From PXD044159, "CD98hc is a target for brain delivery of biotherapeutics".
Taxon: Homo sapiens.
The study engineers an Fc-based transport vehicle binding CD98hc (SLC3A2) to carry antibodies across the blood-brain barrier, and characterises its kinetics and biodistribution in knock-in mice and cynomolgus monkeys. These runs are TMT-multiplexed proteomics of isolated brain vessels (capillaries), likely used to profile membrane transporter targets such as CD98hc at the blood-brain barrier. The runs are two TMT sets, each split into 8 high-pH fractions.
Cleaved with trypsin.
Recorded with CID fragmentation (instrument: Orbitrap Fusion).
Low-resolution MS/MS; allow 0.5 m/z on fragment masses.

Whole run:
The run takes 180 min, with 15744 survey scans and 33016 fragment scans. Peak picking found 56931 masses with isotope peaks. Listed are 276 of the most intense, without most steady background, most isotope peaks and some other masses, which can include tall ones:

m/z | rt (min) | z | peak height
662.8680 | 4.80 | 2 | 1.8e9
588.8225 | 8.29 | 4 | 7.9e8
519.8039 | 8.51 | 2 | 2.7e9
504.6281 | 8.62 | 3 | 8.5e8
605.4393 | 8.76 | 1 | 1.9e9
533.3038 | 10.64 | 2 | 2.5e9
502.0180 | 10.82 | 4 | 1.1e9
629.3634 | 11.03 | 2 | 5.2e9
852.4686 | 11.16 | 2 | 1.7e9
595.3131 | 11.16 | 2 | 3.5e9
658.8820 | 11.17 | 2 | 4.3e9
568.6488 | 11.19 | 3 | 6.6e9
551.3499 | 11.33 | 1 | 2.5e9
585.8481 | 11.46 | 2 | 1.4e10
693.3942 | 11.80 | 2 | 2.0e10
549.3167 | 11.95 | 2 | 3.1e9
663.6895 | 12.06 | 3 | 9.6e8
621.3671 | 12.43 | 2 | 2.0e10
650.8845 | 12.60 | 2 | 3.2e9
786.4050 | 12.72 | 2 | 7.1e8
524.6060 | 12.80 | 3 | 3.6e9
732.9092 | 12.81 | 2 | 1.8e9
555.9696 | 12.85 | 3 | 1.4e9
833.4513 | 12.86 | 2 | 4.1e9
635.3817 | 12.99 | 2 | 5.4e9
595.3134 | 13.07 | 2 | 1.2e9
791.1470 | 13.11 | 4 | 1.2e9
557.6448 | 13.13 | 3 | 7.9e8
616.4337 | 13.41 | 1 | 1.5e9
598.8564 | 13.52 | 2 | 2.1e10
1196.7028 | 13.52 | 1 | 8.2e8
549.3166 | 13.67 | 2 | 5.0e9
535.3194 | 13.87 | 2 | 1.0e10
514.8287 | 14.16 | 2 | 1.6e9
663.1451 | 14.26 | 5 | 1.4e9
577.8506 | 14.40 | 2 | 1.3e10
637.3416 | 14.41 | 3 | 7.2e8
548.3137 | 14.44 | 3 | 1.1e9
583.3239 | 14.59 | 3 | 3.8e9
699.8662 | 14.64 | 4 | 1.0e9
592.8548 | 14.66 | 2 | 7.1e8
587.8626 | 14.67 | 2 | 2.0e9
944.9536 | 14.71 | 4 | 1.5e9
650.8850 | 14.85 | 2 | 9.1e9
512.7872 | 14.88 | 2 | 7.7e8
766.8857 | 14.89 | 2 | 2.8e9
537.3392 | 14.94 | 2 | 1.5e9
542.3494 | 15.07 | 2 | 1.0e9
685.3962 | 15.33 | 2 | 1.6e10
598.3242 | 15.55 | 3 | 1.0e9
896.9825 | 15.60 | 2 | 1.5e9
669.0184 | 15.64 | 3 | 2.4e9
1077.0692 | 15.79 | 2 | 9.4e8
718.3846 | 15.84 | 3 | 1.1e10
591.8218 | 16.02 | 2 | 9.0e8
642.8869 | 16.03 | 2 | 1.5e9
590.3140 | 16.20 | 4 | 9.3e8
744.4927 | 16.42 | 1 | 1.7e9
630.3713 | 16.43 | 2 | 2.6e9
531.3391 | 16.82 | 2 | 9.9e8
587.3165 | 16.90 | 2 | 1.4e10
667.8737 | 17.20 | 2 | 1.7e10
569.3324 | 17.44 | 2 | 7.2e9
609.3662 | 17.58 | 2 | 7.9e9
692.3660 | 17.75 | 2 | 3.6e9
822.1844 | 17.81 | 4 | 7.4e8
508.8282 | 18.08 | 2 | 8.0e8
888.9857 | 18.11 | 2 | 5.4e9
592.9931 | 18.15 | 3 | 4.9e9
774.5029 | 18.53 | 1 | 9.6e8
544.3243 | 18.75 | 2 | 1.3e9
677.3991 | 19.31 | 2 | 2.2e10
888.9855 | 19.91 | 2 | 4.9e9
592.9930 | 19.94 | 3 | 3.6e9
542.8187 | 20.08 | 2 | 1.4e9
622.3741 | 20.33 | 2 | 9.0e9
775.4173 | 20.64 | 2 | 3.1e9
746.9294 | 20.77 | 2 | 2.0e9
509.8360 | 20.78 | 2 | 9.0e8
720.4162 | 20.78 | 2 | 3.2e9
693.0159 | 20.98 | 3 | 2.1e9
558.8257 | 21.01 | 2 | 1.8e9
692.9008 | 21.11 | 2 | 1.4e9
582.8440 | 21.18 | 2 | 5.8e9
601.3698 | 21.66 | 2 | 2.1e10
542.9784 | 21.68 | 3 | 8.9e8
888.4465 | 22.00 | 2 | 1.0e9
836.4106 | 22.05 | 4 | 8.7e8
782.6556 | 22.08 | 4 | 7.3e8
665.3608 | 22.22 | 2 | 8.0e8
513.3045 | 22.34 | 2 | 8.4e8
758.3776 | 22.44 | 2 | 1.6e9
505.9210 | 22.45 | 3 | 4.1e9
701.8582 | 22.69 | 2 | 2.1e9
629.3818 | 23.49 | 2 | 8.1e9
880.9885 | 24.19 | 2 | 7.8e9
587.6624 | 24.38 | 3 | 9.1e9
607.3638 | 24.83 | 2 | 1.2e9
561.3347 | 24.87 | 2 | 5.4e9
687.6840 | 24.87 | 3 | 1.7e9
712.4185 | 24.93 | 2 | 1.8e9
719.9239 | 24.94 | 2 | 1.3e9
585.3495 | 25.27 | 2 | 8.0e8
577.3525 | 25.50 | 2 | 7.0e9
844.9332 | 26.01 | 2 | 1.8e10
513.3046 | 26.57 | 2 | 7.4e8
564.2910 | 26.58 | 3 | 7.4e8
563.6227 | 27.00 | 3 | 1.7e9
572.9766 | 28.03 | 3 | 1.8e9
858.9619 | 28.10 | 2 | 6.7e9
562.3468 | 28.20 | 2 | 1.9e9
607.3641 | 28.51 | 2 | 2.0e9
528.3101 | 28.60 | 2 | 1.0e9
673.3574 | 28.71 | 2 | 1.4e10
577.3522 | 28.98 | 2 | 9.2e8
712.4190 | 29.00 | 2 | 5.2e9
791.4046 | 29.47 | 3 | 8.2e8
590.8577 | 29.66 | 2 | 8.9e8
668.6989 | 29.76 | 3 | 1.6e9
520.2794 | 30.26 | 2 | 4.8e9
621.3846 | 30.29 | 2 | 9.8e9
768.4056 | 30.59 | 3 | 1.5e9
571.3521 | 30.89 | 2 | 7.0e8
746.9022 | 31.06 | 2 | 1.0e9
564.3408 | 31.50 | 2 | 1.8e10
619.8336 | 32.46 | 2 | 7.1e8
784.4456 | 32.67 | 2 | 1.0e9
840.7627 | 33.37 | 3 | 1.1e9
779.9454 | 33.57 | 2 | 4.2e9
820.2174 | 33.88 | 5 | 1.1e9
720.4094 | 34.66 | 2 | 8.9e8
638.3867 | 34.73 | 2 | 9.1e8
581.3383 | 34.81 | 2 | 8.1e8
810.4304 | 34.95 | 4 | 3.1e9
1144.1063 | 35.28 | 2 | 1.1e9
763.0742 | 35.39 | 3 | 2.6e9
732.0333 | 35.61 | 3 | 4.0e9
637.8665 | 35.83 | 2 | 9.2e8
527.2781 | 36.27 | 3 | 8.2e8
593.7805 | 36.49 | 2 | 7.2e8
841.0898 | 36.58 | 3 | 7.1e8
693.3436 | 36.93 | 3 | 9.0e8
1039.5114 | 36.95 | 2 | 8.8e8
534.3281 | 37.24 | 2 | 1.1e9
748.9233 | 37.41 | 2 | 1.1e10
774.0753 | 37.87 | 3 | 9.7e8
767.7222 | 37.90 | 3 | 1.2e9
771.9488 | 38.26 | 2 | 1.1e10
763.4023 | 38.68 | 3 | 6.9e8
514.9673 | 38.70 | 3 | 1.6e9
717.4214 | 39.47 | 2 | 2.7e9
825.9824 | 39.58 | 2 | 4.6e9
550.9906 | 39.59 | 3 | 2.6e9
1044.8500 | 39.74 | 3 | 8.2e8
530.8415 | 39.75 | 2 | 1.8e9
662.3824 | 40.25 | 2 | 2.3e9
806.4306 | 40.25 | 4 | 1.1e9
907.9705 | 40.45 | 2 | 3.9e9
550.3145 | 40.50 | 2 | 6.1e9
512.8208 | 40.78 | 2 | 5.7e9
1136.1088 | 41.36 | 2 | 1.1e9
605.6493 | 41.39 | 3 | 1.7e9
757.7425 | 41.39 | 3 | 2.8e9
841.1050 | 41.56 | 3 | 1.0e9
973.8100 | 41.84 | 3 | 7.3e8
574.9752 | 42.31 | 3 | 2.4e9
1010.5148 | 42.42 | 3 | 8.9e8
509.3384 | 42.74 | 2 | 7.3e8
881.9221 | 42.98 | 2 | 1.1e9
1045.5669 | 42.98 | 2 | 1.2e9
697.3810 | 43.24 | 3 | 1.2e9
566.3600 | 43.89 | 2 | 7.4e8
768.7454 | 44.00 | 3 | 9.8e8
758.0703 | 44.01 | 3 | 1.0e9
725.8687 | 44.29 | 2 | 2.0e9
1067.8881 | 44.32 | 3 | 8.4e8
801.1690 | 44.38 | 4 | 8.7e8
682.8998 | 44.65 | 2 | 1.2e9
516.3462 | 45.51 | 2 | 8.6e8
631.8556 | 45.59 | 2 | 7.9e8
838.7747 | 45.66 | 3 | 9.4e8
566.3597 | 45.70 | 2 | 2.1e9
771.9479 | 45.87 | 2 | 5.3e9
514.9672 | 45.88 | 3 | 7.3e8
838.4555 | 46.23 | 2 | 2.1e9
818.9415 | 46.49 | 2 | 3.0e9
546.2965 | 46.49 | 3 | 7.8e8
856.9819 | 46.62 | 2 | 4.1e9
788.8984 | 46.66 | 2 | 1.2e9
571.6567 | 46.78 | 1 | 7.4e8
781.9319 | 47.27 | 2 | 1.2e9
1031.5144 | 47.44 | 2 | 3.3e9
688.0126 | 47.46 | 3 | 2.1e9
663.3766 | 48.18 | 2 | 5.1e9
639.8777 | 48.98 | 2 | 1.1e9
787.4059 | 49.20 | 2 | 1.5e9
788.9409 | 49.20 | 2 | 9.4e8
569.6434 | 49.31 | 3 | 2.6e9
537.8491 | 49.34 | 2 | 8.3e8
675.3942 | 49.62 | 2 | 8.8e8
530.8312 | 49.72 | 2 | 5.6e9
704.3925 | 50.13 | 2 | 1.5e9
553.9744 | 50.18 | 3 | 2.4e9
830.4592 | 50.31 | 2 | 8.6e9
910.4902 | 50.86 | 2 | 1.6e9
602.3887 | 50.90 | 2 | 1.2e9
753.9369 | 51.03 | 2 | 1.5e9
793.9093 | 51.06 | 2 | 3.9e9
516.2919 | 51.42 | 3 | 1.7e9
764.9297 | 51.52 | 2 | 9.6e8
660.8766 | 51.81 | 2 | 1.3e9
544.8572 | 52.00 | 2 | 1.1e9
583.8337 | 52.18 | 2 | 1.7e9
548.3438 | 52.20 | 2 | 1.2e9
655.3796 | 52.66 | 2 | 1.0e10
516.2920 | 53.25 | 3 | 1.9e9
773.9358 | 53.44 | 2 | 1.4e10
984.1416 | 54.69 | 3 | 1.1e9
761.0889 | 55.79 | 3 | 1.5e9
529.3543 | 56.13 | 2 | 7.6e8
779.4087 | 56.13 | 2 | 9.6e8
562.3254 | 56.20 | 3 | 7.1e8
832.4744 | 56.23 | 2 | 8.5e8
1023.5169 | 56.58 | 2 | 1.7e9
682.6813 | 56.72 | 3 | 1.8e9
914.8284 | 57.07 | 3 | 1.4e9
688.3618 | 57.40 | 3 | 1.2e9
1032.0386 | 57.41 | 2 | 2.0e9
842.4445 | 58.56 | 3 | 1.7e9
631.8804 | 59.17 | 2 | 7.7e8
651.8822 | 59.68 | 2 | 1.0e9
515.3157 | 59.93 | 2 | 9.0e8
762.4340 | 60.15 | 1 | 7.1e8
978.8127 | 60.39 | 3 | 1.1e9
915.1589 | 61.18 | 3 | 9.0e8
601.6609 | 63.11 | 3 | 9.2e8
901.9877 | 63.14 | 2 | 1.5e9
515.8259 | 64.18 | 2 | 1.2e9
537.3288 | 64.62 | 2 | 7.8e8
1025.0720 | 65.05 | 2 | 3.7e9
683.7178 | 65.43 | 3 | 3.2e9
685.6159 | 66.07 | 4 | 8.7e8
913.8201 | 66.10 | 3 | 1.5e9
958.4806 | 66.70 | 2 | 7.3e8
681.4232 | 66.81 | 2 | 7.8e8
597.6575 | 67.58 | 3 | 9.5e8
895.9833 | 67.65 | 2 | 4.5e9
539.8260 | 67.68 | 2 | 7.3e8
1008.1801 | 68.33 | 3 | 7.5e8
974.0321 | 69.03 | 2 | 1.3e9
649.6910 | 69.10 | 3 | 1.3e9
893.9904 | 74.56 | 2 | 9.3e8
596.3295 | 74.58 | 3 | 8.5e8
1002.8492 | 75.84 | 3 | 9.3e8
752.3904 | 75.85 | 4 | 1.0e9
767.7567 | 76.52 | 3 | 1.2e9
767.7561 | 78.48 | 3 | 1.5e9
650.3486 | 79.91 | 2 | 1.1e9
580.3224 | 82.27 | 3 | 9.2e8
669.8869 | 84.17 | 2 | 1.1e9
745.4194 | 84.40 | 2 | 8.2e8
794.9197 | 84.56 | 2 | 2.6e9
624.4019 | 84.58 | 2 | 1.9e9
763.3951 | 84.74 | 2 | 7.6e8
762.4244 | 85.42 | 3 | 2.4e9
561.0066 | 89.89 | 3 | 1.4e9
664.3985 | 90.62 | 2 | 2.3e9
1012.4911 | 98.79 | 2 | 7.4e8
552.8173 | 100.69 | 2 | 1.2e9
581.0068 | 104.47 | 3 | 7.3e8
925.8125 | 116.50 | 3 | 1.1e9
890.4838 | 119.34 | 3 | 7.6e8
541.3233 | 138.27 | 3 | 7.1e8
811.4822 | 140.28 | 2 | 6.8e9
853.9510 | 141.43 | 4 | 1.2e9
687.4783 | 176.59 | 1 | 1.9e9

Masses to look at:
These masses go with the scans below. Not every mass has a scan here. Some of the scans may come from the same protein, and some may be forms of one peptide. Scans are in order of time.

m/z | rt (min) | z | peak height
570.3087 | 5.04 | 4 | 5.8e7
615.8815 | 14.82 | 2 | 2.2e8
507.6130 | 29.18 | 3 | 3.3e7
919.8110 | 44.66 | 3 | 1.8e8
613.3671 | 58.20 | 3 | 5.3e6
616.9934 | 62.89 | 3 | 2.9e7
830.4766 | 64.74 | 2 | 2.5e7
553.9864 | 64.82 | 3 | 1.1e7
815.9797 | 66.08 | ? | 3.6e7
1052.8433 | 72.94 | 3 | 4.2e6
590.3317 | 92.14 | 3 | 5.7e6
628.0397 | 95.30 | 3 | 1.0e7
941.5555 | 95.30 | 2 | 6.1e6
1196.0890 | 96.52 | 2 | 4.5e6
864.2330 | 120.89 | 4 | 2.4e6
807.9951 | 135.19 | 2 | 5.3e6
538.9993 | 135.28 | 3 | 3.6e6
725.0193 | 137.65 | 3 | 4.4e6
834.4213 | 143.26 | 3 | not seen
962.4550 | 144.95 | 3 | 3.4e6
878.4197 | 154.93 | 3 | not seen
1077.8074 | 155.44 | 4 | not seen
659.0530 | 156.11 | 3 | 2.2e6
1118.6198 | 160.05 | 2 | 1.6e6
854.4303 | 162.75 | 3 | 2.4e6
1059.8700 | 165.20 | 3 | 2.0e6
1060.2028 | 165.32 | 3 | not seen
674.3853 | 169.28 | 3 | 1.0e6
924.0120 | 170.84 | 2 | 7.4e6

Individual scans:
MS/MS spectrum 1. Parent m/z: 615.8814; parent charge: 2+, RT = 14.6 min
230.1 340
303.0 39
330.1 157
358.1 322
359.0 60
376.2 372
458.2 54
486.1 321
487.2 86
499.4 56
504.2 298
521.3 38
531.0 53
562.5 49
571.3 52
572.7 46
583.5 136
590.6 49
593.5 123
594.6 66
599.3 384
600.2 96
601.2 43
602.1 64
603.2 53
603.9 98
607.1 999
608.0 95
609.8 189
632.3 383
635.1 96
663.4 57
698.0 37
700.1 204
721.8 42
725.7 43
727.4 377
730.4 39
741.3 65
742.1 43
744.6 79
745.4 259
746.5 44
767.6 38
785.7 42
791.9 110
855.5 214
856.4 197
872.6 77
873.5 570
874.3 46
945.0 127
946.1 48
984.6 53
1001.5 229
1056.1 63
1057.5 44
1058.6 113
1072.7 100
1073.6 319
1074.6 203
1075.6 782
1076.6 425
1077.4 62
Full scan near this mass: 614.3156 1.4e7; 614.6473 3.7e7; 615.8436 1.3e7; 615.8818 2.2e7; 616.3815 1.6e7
Sequence: [TMT6plex]-GAQIQGAK[TMT6plex]
Est. probability: 99%
Annotation: precursor-H2O 2+ = 607.1; y6 = 873.5; b4 = 599.3; y4 = 632.3; b5 = 727.4; y1 = 376.2; b2 = 358.1; b3 = 486.1; y3 = 504.2; y5 = 745.4; b7 = 855.5; a2 = 330.1; b4 M+1 = 600.2; b3 M+1 = 487.2; b2 M+1 = 359.0; a3 = 458.2; a4 = 571.3; y6 M+1 = 874.3; y5 M+1 = 746.5

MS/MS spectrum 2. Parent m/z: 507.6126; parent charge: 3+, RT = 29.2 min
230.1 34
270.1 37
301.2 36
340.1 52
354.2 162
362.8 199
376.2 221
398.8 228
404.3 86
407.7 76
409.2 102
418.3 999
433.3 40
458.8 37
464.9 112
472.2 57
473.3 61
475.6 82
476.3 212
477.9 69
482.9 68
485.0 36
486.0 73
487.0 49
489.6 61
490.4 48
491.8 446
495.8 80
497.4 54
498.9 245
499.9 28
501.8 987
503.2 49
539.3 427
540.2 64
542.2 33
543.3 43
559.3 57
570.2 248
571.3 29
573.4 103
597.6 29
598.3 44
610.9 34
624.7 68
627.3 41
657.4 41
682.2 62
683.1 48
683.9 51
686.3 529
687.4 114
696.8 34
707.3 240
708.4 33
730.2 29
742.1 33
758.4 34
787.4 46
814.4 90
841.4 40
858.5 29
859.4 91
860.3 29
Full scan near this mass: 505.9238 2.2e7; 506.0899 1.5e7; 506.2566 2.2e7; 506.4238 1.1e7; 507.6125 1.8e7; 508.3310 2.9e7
Sequence: [TMT6plex]-APGDHQFYK[TMT6plex]
Est. probability: 99%
Annotation: b6 2+ = 418.3; precursor-H2O 3+ = 501.8; y3 = 686.3; b7 2+ = 491.8; y2 = 539.3; b4 = 570.2; b5 = 707.3; y1 = 376.2; y5 2+ = 476.3; b5 2+ = 354.2; y3 M+1 = 687.4; b8 2+ = 573.4; b6-H2O 2+ = 409.2; y4 = 814.4; y2 M+1 = 540.2; b1 = 301.2; y8 2+ = 610.9; b5 M+1 = 708.4; b4 M+1 = 571.3

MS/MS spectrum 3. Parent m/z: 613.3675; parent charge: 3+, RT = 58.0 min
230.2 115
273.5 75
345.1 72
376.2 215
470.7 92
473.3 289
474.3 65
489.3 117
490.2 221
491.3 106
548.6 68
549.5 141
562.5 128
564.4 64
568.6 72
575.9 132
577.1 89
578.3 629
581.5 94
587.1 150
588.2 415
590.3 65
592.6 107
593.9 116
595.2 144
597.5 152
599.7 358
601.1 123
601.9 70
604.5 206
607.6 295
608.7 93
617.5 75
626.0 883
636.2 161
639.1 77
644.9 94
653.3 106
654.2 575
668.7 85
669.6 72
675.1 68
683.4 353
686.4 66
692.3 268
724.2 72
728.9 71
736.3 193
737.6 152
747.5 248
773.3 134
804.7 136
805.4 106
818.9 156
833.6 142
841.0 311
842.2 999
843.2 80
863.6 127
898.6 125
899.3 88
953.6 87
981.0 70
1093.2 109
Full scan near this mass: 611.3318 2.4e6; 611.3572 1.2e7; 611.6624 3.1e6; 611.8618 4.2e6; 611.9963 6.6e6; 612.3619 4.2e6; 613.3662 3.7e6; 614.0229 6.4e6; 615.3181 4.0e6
Sequence: [TMT6plex]-DQDNAIIRPLPK[TMT6plex]
Est. probability: 99%
Annotation: y9 2+ = 626.0; b8 2+ = 578.3; b3 = 588.2; precursor-H2O 3+ = 607.6; y2 = 473.3; y11 2+ = 747.5; y1 = 376.2; b5 = 773.3; b1 = 345.1; y2 M+1 = 474.3

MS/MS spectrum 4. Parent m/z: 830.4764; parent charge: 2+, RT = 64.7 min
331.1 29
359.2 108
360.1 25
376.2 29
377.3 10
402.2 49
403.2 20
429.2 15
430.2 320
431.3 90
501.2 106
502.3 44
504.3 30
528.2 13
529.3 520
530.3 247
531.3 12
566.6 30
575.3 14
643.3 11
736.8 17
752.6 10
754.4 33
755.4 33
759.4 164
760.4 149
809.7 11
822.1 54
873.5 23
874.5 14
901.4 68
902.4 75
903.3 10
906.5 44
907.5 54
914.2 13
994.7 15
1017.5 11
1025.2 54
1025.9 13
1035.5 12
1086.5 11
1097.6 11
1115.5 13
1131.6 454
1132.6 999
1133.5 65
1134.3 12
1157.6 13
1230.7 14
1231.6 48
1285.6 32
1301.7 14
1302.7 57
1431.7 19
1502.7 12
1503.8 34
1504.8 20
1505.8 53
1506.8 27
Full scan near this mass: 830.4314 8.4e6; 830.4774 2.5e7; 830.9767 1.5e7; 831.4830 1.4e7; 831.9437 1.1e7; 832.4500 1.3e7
Sequence: [TMT6plex]-EAVPQFPSAQK[TMT6plex]
Est. probability: 99%
Annotation: b3 = 529.3; y8 = 1131.6; b2 = 430.2; b3 M+1 = 530.3; y5 = 759.4; b1 = 359.2; a3 = 501.2; b2 M+1 = 431.3; b6 = 901.4; a2 = 402.2; y6 = 906.5; b5 = 754.4; y2 = 504.3; a1 = 331.1; y1 = 376.2; b1 M+1 = 360.1; a6 = 873.5; y3 = 575.3; y1 M+1 = 377.3

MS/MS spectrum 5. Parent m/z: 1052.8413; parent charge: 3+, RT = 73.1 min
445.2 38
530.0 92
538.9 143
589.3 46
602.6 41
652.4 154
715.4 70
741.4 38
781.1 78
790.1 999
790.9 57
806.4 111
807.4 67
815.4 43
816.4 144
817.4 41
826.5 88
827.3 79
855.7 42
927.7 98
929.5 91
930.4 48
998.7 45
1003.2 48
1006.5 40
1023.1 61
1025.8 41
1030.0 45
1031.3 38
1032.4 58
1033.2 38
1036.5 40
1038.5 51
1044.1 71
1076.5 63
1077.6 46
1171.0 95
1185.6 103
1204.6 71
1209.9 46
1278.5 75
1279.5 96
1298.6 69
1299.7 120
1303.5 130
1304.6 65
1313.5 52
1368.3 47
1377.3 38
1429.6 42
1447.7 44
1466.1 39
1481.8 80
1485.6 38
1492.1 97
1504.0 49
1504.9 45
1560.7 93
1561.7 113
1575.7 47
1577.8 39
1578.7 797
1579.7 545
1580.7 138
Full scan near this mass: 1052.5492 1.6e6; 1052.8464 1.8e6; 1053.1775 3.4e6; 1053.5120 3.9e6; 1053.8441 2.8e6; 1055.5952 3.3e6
Sequence: [TMT6plex]-SGASGPENFQVGSMPPAQQQITSGQMHR
Est. probability: 99%
Annotation: y14 2+ or b14 2+ = 790.1; b14 or y14 = 1578.7; b11 2+ = 652.4; y7 = 816.4; b9 2+ = 538.9; b11 = 1303.5; b14-NH3 or y14-NH3 = 1561.7; y10 = 1185.6; y17 2+ = 927.7; b27 2+ = 1492.1; b21 2+ = 1171.0; b14-H2O = 1560.7; y8 or b8 = 929.5; y13 = 1481.8; b10 = 1204.6; y6 = 715.4; b11 M+1 = 1304.6; b9 = 1076.5; b9 M+1 = 1077.6; b5 = 589.3; b13 = 1447.7; b7 = 815.4; b13-H2O = 1429.6; y15 2+ = 855.7; y7 M+1 = 817.4; b3 = 445.2; y13 2+ = 741.4

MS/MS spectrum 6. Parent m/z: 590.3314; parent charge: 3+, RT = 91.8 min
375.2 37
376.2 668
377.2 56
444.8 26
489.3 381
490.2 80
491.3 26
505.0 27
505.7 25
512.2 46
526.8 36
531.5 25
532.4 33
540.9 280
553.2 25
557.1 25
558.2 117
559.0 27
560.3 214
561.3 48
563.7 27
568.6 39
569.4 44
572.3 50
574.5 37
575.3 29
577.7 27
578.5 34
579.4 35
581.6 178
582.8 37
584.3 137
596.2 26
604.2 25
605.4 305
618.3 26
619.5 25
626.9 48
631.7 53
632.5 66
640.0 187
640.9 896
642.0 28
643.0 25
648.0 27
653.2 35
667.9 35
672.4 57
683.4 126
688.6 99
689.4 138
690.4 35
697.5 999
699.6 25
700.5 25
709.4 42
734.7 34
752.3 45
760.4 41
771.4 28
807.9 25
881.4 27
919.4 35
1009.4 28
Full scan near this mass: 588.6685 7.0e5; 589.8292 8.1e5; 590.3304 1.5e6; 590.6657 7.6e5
Sequence: THLPGFVEQAEALK[TMT6plex]
Est. probability: 99%
Annotation: b13 2+ = 697.5; b12 2+ = 640.9; y1 = 376.2; y2 = 489.3; b11 2+ = 605.4; b10 2+ = 540.9; y3 = 560.3; y4 = 689.4; precursor-H2O 3+ = 584.3; b13-H2O 2+ = 688.6; y2 M+1 = 490.2; y4-NH3 = 672.4; y1 M+1 = 377.2; y3 M+1 = 561.3; b7 = 752.3; y11 2+ = 709.4; y5 = 760.4; y4 M+1 = 690.4; b6 = 653.2; b9 = 1009.4; b8 = 881.4

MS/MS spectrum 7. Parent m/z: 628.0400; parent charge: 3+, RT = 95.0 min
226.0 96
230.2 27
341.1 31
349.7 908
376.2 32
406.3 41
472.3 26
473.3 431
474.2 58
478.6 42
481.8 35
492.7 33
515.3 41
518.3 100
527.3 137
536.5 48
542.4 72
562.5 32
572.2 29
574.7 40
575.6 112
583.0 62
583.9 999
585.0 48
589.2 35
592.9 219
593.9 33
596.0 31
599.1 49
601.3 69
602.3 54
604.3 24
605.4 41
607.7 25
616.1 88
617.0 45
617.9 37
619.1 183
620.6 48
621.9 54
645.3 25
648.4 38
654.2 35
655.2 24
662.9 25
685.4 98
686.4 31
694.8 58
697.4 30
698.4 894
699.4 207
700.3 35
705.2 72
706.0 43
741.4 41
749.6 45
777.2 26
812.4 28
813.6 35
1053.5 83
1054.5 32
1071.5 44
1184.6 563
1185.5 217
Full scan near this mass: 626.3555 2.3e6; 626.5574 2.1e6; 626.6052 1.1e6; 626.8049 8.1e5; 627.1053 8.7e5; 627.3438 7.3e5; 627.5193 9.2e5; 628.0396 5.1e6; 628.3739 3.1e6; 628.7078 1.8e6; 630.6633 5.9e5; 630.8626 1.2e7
Sequence: [TMT6plex]-QLITPDSSLPQPK[TMT6plex]
Est. probability: 99%
Annotation: b9-H2O 2+ = 583.9; y4 2+ = 349.7; y4 = 698.4; b9 = 1184.6; y2 = 473.3; b9 2+ = 592.9; b9 M+1 = 1185.5; y4 M+1 = 699.4; b8-H2O 2+ = 527.3; b4 = 685.4; b8-H2O = 1053.5; y3 = 601.3; y2 M+1 = 474.2; b8 = 1071.5; y1 = 376.2; b4 M+1 = 686.4

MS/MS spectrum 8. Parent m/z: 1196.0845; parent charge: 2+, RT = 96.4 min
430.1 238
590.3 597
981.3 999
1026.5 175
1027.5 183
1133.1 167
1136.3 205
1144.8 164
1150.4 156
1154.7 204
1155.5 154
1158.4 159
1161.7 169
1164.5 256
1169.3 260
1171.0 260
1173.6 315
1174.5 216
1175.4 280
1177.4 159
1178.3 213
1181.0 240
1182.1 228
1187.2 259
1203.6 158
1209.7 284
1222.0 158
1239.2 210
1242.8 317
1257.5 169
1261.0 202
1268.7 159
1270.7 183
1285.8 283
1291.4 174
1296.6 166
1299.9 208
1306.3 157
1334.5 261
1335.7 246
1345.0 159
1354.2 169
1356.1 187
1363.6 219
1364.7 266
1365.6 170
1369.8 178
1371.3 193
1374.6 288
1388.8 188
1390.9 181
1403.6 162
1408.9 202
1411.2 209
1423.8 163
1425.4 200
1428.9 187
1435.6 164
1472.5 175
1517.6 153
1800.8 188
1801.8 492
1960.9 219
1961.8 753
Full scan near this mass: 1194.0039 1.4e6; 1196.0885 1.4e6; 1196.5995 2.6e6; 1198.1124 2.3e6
Sequence: unknown

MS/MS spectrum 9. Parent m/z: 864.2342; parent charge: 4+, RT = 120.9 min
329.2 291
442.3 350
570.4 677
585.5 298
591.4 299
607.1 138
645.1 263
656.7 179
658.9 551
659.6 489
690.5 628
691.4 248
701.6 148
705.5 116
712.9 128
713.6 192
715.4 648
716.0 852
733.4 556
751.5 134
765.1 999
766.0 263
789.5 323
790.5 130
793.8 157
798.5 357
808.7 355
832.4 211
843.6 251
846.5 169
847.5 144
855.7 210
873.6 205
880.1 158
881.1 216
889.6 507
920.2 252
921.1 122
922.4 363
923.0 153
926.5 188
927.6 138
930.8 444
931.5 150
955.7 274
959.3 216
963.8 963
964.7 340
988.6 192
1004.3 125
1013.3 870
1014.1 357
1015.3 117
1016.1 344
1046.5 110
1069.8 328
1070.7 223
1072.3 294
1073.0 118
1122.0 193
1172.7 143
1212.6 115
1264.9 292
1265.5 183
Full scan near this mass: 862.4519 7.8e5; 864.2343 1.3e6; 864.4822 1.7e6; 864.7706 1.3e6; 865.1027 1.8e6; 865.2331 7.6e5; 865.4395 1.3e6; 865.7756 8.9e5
Sequence: [TMT6plex]-REVPVASGSGFIVSEDGLIVTNAHVVTNK[TMT6plex]
Est. probability: 99%
Annotation: b13 2+ = 765.1; y16 2+ = 963.8; y17 2+ = 1013.3; b12 2+ = 715.4; y4 = 690.5; b11 2+ = 658.9; b16 2+ = 930.8; b25 3+ = 922.4; b14 2+ = 808.7; y18 2+ = 1069.8; y5 = 789.5; y3 = 591.4; b10 2+ = 585.5; b19 2+ = 1072.3; b23 2+ = 1264.9; y15 2+ = 920.2; y4 M+1 = 691.4; b17 2+ = 959.3; y14 2+ = 855.7; b20 2+ = 1122.0; y6 = 926.5; y10 2+ = 656.7; y6 M+1 = 927.6; y9 2+ = 607.1; y5 M+1 = 790.5; y11 2+ = 712.9; y9 = 1212.6

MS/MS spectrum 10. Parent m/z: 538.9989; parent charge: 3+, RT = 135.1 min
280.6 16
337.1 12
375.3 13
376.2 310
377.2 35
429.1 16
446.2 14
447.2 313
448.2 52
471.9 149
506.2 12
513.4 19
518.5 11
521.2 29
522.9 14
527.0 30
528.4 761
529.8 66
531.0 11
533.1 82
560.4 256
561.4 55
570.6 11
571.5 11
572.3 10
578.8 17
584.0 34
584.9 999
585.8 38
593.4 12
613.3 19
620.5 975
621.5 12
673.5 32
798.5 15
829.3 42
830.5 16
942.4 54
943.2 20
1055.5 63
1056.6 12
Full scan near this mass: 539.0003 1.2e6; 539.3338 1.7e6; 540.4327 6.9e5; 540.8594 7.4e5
Sequence: [TMT6plex]-QDLQDLLIAK[TMT6plex]
Est. probability: 90%
Annotation: b8 2+ = 584.9; b9 2+ = 620.5; b7 2+ = 528.4; y2 = 447.2; y1 = 376.2; y3 = 560.4; b6 2+ = 471.9; precursor-H2O 3+ = 533.1; b7 = 1055.5; y3 M+1 = 561.4; b6 = 942.4; y2 M+1 = 448.2; b5 = 829.3; y1 M+1 = 377.2; y4 = 673.5; b7 M+1 = 1056.6

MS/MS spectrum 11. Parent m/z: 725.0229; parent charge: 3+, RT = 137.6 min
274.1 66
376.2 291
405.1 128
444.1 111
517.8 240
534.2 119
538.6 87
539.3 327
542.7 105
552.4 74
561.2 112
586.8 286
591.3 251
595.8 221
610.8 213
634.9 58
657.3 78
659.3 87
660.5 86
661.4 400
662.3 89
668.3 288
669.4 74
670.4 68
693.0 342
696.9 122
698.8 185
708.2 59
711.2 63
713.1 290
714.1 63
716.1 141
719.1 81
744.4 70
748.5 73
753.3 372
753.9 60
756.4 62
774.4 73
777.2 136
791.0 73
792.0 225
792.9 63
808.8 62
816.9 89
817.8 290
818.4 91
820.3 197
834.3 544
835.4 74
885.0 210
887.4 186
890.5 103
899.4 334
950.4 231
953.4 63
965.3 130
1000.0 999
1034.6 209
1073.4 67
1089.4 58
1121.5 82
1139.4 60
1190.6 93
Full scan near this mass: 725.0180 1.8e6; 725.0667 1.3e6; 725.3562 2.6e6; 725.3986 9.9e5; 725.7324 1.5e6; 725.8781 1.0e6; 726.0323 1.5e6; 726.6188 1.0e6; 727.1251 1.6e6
Sequence: [TMT6plex]-TVTENIFSSMGDAGEMVR
Est. probability: 99%
Annotation: b17 2+ = 1000.0; y8 = 834.3; b10-H2O 2+ = 661.4; y5 = 591.3; y10-H2O 2+ or b7 2+ = 517.8; b16 2+ = 950.4; b13 2+ = 792.0; b9-H2O 2+ = 595.8; b15 2+ = 885.0; b7 = 1034.6; b14 2+ = 820.3; b6 = 887.4; b11 2+ = 698.8; y7 = 777.2; y9 = 965.3; y3 = 405.1; y4 = 534.2; y11-H2O 2+ or b8 2+ = 561.2; b9-H2O = 1190.6; y6 = 662.3; y11-H2O or b8 = 1121.5; precursor-H2O 3+ = 719.1; y8 M+1 = 835.4; b5 = 774.4; y2 = 274.1; y11 = 1139.4; y12-H2O 2+ = 634.9

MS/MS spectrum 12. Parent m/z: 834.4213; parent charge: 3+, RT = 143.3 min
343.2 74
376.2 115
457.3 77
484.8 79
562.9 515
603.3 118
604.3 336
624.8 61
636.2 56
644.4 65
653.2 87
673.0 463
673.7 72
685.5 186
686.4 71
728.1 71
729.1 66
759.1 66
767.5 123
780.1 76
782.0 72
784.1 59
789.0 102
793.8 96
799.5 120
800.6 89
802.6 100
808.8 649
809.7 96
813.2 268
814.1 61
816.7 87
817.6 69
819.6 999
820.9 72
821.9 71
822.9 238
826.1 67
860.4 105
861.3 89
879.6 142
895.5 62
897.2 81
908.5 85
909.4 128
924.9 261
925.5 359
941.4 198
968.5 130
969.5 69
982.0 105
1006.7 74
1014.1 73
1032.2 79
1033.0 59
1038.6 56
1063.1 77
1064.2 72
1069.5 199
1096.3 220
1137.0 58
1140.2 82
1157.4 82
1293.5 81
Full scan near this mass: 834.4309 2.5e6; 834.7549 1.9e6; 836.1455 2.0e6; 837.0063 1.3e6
Sequence: FYDNIEDM[Oxidation]IGYRPWPLVK[TMT6plex]
Est. probability: 90%
Annotation: y7 2+ = 562.9; y9 2+ = 673.0; y13 2+ = 925.5; y16 2+ = 1096.3; y4 = 685.5; y6 = 968.5; b14 2+ = 909.4; b12 2+ = 767.5; y1 = 376.2; y12 2+ = 860.4; y14 2+ = 982.0; b5 = 653.2; b9 = 1157.4; b7 = 897.2; y6 2+ = 484.8; y2-H2O = 457.3; y4 2+ = 343.2; b16 2+ = 1014.1; y4 M+1 = 686.4; y6 M+1 = 969.5; y8 2+ = 644.4; b5-NH3 = 636.2; y15 2+ = 1038.6

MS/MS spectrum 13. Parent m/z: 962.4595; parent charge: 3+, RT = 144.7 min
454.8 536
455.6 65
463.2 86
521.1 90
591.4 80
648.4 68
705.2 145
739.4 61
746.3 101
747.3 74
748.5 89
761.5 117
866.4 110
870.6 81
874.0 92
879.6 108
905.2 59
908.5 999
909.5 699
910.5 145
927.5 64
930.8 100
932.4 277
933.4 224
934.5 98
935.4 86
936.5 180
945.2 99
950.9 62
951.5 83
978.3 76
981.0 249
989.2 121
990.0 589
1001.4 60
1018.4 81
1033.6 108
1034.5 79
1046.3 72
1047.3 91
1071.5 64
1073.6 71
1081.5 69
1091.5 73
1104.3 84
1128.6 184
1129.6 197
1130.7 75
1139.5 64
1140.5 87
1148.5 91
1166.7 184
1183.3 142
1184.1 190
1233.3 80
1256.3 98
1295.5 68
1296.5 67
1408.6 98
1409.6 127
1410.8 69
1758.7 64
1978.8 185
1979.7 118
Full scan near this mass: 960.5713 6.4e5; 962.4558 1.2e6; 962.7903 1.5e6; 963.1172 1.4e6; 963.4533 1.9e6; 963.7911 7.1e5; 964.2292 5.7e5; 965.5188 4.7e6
Sequence: unidentified

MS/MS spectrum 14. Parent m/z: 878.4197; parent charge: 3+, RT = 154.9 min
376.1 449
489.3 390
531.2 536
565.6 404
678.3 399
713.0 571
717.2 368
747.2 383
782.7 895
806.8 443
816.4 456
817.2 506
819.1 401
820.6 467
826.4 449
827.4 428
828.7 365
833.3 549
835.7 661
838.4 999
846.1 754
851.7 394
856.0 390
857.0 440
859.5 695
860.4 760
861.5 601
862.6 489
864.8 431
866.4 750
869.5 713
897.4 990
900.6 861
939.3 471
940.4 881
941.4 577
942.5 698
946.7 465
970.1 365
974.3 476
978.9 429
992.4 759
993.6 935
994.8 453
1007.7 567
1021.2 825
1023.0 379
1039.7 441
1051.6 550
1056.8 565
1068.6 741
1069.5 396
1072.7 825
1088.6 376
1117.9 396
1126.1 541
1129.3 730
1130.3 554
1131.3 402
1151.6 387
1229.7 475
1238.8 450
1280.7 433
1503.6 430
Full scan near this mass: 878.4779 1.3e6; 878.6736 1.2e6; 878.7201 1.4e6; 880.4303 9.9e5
Sequence: [TMT6plex]-VSDFFDQ[Deamidated]SSFLHNEMEWQR isolated at M+1
Est. probability: 40%
Close rivals: [TMT6plex]-VSDFFDQSSFLHN[Deamidated]EMEWQR isolated at M+1 - 25%; [TMT6plex]-VSDFFDQSSFLHNEMEWQR isolated at M+2 - 25%
Deamidation and a 13C precursor both add about 1 Da.
Annotation for the first candidate: y12 2+ = 782.7; b6 = 940.4; b16 2+ = 1072.7; y7 = 992.4; y8 = 1129.3; b14 2+ = 942.5; b6 M+1 = 941.4; y8 M+1 = 1130.3; y16 2+ = 1051.6; b3 = 531.2; b18 2+ = 1229.7; b11 = 1503.6; b4 = 678.3; y3 = 489.3

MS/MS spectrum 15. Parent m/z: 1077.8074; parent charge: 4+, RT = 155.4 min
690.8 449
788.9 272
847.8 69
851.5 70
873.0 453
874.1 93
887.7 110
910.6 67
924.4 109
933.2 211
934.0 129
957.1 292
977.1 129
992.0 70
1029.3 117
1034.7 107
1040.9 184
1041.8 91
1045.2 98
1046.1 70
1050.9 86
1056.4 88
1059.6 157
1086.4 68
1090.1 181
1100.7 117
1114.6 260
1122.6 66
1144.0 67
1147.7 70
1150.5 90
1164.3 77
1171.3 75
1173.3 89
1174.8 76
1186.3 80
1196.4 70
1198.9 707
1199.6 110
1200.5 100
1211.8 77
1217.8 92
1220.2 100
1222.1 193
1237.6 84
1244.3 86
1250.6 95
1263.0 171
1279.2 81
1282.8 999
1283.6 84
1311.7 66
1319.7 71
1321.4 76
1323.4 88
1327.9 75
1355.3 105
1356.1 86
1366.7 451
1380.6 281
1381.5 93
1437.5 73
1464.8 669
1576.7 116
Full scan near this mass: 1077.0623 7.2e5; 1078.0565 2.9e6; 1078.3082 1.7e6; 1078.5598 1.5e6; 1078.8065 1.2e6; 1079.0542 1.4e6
Sequence: [TMT6plex]-K[TMT6plex]AEDLDFWLSTTPPPAPAPAPAPVPSTDEC[Carbamidomethyl]EDAK[TMT6plex]
Est. probability: 90%
Annotation: b20 2+ = 1282.8; b18 2+ = 1198.9; b24 2+ = 1464.8; y14 2+ = 873.0; y25 2+ or b22 2+ = 1366.7; y10 2+ = 690.8; y16 2+ = 957.1; y10 = 1380.6; b9 2+ or y12 2+ = 788.9; b16 2+ = 1114.6; y22 2+ = 1222.1; y18 2+ = 1040.9; y12 = 1576.7; y10 M+1 = 1381.5; y24 2+ = 1323.4; y8 = 1196.4; y5 = 851.5

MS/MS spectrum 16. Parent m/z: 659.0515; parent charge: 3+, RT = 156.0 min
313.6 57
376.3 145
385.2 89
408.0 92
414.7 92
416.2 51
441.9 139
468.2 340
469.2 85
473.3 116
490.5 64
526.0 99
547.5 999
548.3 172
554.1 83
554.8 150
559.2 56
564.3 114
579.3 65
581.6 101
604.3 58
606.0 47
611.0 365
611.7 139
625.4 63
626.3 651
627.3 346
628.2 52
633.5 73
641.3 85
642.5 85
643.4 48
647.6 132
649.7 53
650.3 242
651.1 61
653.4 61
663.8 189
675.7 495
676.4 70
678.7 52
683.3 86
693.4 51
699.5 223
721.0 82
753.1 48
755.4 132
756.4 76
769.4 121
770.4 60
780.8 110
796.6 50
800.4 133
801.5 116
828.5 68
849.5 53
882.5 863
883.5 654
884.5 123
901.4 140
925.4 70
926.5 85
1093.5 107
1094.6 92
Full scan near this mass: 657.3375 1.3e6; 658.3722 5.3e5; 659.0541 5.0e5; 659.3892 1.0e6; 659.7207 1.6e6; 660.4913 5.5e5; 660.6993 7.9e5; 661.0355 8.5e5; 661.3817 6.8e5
Sequence: [TMT6plex]-LSEPLLPAGLEPGSPLR
Est. probability: 90%
Annotation: y11 2+ = 547.5; b6 = 882.5; y6 = 626.3; b11 2+ = 675.7; b10 2+ = 611.0; y6 M+1 = 627.3; b9 2+ = 554.8; b16 2+ = 901.4; y7 = 755.4; b5 = 769.4; y11 = 1093.5; b8 2+ = 526.0; y11 M+1 = 1094.6; y3 = 385.2; y7 M+1 = 756.4; y9 = 925.4; b5 M+1 = 770.4; b3 = 559.2

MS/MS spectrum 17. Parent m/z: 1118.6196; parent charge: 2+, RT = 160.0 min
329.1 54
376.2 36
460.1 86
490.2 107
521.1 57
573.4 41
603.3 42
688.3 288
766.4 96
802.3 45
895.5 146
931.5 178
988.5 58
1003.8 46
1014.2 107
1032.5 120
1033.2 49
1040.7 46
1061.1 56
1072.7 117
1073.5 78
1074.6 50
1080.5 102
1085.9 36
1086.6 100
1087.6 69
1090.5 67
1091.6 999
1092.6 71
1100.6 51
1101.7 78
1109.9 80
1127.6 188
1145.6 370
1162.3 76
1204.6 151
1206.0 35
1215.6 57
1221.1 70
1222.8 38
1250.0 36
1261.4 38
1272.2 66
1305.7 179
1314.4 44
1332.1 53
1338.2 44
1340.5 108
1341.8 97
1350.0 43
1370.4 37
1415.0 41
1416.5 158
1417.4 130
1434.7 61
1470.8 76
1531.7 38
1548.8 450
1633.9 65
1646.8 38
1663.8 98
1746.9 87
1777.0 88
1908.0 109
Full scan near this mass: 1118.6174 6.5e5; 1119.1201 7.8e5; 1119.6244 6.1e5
Sequence: [TMT6plex]-VMIDNETLPVEYLGGK[TMT6plex]
Est. probability: 99%
Annotation: y8 = 1091.6; y12 = 1548.8; b8 = 1145.6; b4 = 688.3; b8-H2O = 1127.6; y10 = 1305.7; b6 = 931.5; y9 = 1204.6; y6 = 895.5; b7 = 1032.5; y15 = 1908.0; y3 = 490.2; y13 = 1663.8; b10 = 1341.8; y5 = 766.4; y14 = 1777.0; b13 = 1746.9; b2 = 460.1; precursor-H2O 2+ = 1109.9; b11 = 1470.8; y8 M+1 = 1092.6; b12 = 1633.9; y11 = 1434.7; b1 = 329.1; b5 = 802.3; y4 = 603.3; b3 = 573.4; y13-NH3 = 1646.8; y1 = 376.2

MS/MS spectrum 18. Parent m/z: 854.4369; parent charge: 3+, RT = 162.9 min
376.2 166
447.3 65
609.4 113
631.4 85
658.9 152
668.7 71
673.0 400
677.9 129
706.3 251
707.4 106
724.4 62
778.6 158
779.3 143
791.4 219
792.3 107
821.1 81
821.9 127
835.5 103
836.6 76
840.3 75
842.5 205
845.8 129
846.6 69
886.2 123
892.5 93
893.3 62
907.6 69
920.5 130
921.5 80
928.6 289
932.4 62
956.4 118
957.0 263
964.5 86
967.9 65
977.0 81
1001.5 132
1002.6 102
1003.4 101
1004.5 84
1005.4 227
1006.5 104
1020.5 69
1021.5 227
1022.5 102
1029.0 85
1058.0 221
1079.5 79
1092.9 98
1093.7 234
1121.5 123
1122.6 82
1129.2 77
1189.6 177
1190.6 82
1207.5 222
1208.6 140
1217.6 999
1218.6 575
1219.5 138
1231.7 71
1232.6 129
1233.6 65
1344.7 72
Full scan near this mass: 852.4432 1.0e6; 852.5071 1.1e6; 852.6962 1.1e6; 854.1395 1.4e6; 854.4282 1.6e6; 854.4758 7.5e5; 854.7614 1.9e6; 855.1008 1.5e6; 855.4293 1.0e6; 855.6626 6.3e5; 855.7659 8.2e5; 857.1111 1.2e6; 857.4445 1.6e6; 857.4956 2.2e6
Sequence: [TMT6plex]-VYALDETWHPDLGEPFGVMR
Est. probability: 90%
Annotation: y11 = 1217.6; y11 M+1 = 1218.6; b9 2+ = 673.0; b14 2+ = 928.6; y6 = 706.3; y9 = 1005.4; b7 = 1021.5; b8 = 1207.5; b5 = 791.4; b8-H2O = 1189.6; b11 2+ = 779.3; b8 M+1 = 1208.6; b6 = 920.5; y12 2+ = 677.9; y15 2+ = 886.2; y11 2+ = 609.4; b5 M+1 = 792.3; y6 M+1 = 707.4; y9 M+1 = 1006.5; b12 2+ = 835.5; b7 M+1 = 1022.5; y8 or a6 = 892.5; b8-H2O M+1 = 1190.6; b15 2+ = 977.0; b6 M+1 = 921.5; b9 = 1344.7; y12-H2O 2+ = 668.7; b15-H2O 2+ = 967.9

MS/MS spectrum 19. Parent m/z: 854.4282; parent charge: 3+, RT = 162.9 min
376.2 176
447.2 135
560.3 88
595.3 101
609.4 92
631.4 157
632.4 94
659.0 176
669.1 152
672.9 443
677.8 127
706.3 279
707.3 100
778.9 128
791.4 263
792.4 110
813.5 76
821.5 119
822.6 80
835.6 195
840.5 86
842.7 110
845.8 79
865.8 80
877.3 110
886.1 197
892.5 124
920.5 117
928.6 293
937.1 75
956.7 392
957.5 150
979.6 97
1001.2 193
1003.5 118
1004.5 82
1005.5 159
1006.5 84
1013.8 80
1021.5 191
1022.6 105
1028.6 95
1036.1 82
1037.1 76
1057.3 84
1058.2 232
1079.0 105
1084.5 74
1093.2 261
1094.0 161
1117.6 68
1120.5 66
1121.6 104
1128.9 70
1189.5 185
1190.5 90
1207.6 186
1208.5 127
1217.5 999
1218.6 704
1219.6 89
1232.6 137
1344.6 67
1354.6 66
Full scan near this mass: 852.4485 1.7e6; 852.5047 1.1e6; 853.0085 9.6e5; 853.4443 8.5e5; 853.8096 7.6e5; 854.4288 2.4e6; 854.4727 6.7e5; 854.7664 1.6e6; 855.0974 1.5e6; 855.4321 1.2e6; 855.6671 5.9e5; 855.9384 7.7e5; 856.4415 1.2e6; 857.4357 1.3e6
The same precursor as scan 18 and at about the same time. The peaks in common include scan 18's b11 2+, b12 2+, b14 2+, y6, y9, y11, y12 2+ and y15 2+.
Sequence: [TMT6plex]-VYALDETWHPDLGEPFGVMR
Est. probability: 99%
Annotation: y11 = 1217.5; y11 M+1 = 1218.6; b9 2+ = 672.9; b14 2+ = 928.6; y6 = 706.3; b5 = 791.4; y15 2+ = 886.1; b12 2+ = 835.6; b7 = 1021.5; b8 = 1207.6; b8-H2O = 1189.5; y9 = 1005.5; b11 2+ = 778.9; y12 2+ = 677.8; b8 M+1 = 1208.5; y8 or a6 = 892.5; y14 2+ = 821.5; b7-H2O = 1003.5; b6 = 920.5; b5 M+1 = 792.4; b17 2+ = 1079.0; b7 M+1 = 1022.6; y6 M+1 = 707.3; y11 2+ or y5 = 609.4; b8-H2O M+1 = 1190.5; y9 M+1 = 1006.5; b7-H2O M+1 = 1004.5; b18 2+ = 1128.9; b9 = 1344.6; y12 = 1354.6; y10 = 1120.5

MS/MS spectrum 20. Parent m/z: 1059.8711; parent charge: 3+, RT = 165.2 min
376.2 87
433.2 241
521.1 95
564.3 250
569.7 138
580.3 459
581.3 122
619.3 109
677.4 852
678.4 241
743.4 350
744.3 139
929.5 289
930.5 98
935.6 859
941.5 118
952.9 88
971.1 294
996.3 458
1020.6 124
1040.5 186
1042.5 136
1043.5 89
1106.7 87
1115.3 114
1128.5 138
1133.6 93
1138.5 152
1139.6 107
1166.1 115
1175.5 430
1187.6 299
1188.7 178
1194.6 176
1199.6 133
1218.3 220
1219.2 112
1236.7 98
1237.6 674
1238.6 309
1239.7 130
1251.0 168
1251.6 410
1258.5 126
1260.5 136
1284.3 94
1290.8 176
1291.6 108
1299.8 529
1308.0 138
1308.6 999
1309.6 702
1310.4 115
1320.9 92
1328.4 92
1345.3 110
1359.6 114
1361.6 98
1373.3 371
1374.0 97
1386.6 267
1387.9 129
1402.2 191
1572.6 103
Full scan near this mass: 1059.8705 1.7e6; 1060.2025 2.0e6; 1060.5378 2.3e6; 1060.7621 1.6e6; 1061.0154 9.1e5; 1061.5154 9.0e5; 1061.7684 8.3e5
Sequence: [TMT6plex]-NGYIPSNYVAPADSIQAEEWYFGK[TMT6plex]
Est. probability: 99%
Annotation: b10 = 1308.6; y14 2+ = 935.6; b4 = 677.4; b10 M+1 = 1309.6; b9 = 1237.6; b21 2+ = 1299.8; y3 = 580.3; b17 2+ = 996.3; b22 2+ = 1373.3; y4 = 743.4; b9 M+1 = 1238.6; y7 = 1187.6; y15 2+ = 971.1; y5 = 929.5; y9 = 1386.6; b3 = 564.3; y2 = 433.2; b4 M+1 = 678.4; b20 2+ = 1218.3; y6-H2O = 1040.5; y7 M+1 = 1188.7; y20 2+ = 1251.0; b8 = 1138.5; y4 M+1 = 744.3; y21 2+ = 1308.0; y8 = 1258.5; y16 2+ = 1020.6; y3 M+1 = 581.3; b8 M+1 = 1139.6; y5 M+1 = 930.5; y1 = 376.2

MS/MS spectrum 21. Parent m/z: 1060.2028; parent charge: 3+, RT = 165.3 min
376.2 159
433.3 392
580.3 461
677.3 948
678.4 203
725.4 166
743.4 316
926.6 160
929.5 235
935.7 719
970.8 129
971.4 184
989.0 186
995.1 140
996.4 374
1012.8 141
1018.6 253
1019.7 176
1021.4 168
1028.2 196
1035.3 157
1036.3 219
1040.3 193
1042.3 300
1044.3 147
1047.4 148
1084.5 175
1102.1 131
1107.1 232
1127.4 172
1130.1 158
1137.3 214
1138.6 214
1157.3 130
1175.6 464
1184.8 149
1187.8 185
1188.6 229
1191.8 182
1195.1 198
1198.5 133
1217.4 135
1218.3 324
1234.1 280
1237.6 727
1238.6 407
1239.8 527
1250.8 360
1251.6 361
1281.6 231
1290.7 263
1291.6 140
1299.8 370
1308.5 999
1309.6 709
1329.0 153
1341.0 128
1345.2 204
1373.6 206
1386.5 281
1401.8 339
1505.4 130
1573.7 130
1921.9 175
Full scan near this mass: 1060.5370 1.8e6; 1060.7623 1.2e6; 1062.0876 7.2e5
Sequence: [TMT6plex]-NGYIPSNYVAPADSIQAEEWYFGK[TMT6plex] isolated at M+1
Est. probability: 85%
Close rivals: another sequence or form - 15%
Annotation: b10 = 1308.5; b4 = 677.3; b9 = 1237.6; y14 2+ = 935.7; b10 M+1 = 1309.6; y3 = 580.3; b9 M+1 = 1238.6; y2 = 433.3; b17 2+ = 996.4; b21 2+ = 1299.8; y20 2+ = 1250.8; b23 2+ = 1401.8; b20 2+ = 1218.3; y4 = 743.4; y9 = 1386.5; b21-H2O 2+ or b10-H2O = 1290.7; y5 = 929.5; b8 = 1138.6; b22 2+ = 1373.6; b4 M+1 = 678.4; y15 2+ = 971.4; y4-H2O = 725.4; y14-H2O 2+ = 926.6; y1 = 376.2; y17 2+ = 1102.1; b13-H2O = 1573.7

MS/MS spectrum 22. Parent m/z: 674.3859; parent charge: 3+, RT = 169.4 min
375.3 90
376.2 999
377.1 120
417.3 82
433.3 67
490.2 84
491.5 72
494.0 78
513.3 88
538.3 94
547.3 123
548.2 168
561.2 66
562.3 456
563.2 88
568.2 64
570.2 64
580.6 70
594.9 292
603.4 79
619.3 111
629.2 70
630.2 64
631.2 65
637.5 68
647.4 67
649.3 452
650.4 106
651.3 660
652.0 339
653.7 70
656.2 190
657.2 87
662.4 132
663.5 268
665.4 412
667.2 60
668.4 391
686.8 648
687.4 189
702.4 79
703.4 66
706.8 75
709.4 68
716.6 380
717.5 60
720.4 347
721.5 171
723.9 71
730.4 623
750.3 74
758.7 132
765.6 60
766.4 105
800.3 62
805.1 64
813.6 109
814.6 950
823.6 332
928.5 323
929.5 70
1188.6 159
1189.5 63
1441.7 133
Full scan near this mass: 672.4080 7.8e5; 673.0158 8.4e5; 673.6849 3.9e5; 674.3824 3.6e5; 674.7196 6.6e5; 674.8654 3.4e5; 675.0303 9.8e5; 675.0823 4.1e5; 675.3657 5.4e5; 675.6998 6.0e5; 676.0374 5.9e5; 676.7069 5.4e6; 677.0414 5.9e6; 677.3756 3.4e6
Sequence: [TMT6plex]-EEVLLDPYIASWK[TMT6plex]
Est. probability: 99%
Annotation: y1 = 376.2; b12-H2O 2+ = 814.6; b9 2+ = 651.3; b10 2+ = 686.8; b11 2+ = 730.4; y2 = 562.3; y3 = 649.3; precursor-H2O 3+ = 668.4; y4 = 720.4; b12 2+ = 823.6; b6 = 928.5; b8 2+ = 594.9; y4 M+1 = 721.5; b8 = 1188.6; b11-H2O = 1441.7; y7 2+ = 547.3; y1 M+1 = 377.1; b5 = 813.6; y3 M+1 = 650.4; y7-H2O 2+ = 538.3; b7 2+ = 513.3; y2 M+1 = 563.2; y6-NH3 2+ or y6-H2O 2+ = 490.2; y5 2+ = 417.3; y4-H2O = 702.4; b6 M+1 = 929.5; b8 M+1 = 1189.5

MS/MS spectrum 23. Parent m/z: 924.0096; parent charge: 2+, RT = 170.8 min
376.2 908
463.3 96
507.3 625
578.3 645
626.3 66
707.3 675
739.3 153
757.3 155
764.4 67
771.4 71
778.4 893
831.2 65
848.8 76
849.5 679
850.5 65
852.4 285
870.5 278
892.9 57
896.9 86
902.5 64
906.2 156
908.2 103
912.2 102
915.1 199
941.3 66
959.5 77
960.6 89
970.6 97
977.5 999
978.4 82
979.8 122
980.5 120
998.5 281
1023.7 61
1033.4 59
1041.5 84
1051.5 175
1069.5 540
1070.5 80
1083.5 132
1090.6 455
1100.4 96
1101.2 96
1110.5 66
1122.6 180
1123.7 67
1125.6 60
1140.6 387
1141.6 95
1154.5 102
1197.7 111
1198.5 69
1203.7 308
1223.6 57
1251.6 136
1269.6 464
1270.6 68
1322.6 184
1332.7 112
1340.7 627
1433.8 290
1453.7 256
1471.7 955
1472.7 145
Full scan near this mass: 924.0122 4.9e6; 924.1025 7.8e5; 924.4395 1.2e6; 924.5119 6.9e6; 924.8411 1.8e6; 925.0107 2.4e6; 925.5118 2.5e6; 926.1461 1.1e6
Sequence: VAGSVTELIQAAEAMK[TMT6plex]
Est. probability: 99%
Annotation: y7 = 977.5; b15 = 1471.7; y1 = 376.2; y5 = 778.4; y6 = 849.5; y4 = 707.3; y3 = 578.3; b14 = 1340.7; y2 = 507.3; b11 = 1069.5; b13 = 1269.6; y8 = 1090.6; b12 = 1140.6; y9 = 1203.7; y11 = 1433.8; b9-H2O = 852.4; b10 = 998.5; b9 = 870.5; b15-H2O = 1453.7; precursor-H2O 2+ = 915.1; b14-H2O = 1322.6; b12-H2O = 1122.6; b11-H2O = 1051.5; b8 = 757.3; b8-H2O = 739.3; b15 M+1 = 1472.7; b13-H2O = 1251.6; b10-H2O = 980.5; y10 = 1332.7; b12 M+1 = 1141.6; y7-NH3 = 960.6; y7 M+1 = 978.4; b11 M+1 = 1070.5; y7-H2O = 959.5; b13 M+1 = 1270.6; b12-H2O M+1 = 1123.7; b7-H2O = 626.3; y6 M+1 = 850.5

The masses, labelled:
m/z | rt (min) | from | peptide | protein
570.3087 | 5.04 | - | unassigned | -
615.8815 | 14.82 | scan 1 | [TMT6plex]-GAQIQGAK[TMT6plex] | NNT
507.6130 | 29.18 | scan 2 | [TMT6plex]-APGDHQFYK[TMT6plex] | DENND3
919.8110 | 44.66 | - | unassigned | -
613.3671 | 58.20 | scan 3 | [TMT6plex]-DQDNAIIRPLPK[TMT6plex] | DNAJC13
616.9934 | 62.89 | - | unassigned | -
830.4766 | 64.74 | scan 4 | [TMT6plex]-EAVPQFPSAQK[TMT6plex] | TTYH1 (or a close relative)
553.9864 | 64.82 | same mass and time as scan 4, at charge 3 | [TMT6plex]-EAVPQFPSAQK[TMT6plex] | TTYH1 (or a close relative)
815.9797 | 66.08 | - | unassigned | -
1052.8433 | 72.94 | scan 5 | [TMT6plex]-SGASGPENFQVGSMPPAQQQITSGQMHR | TLN1
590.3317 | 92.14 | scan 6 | THLPGFVEQAEALK[TMT6plex] | PRDX5
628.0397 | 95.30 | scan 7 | [TMT6plex]-QLITPDSSLPQPK[TMT6plex] | SLC6A12
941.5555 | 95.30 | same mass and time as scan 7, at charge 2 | [TMT6plex]-QLITPDSSLPQPK[TMT6plex] | SLC6A12
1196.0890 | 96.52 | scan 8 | unassigned | -
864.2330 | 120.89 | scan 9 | [TMT6plex]-REVPVASGSGFIVSEDGLIVTNAHVVTNK[TMT6plex] | HTRA1
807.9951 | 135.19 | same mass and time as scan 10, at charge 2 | [TMT6plex]-QDLQDLLIAK[TMT6plex] | -
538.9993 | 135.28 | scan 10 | [TMT6plex]-QDLQDLLIAK[TMT6plex] | -
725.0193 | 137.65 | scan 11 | [TMT6plex]-TVTENIFSSMGDAGEMVR | TLN1
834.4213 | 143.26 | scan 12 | FYDNIEDM[Oxidation]IGYRPWPLVK[TMT6plex] | SLC6A12
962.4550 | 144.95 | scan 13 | unassigned | -
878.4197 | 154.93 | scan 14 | [TMT6plex]-VSDFFDQ[Deamidated]SSFLHNEMEWQR isolated at M+1 (uncertain) | ITPR3
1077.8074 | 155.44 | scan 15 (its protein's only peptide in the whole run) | [TMT6plex]-K[TMT6plex]AEDLDFWLSTTPPPAPAPAPAPVPSTDEC[Carbamidomethyl]EDAK[TMT6plex] | AP3D1 (rests on one peptide)
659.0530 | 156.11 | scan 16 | [TMT6plex]-LSEPLLPAGLEPGSPLR | TTYH1
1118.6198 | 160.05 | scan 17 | [TMT6plex]-VMIDNETLPVEYLGGK[TMT6plex] | CRAT
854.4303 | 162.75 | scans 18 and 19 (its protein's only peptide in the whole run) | [TMT6plex]-VYALDETWHPDLGEPFGVMR | CHRD (rests on one peptide)
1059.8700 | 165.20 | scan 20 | [TMT6plex]-NGYIPSNYVAPADSIQAEEWYFGK[TMT6plex] | YES1
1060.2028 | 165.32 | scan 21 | [TMT6plex]-NGYIPSNYVAPADSIQAEEWYFGK[TMT6plex] isolated at M+1 | YES1
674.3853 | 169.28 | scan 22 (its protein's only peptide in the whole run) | [TMT6plex]-EEVLLDPYIASWK[TMT6plex] | CPTP (rests on one peptide)
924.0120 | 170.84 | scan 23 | VAGSVTELIQAAEAMK[TMT6plex] | TLN1

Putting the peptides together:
- Scans 4 and 16: 2 peptides of Isoform 3 of Protein tweety homolog 1 (TTYH1, Q9H313-3). These scans cover residues 335-345 and 434-450 of its 460 residues. 1 of the peptides could also come from a close relative.
- Scans 5, 11 and 23: 3 peptides of Talin-1 (TLN1, Q9Y490). These scans cover residues 455-482, 807-824 and 2276-2291 of its 2541 residues.
- Scans 7 and 12: 2 peptides of Sodium- and chloride-dependent betaine transporter (SLC6A12, P48065). These scans cover residues 481-498 and 571-583 of its 614 residues.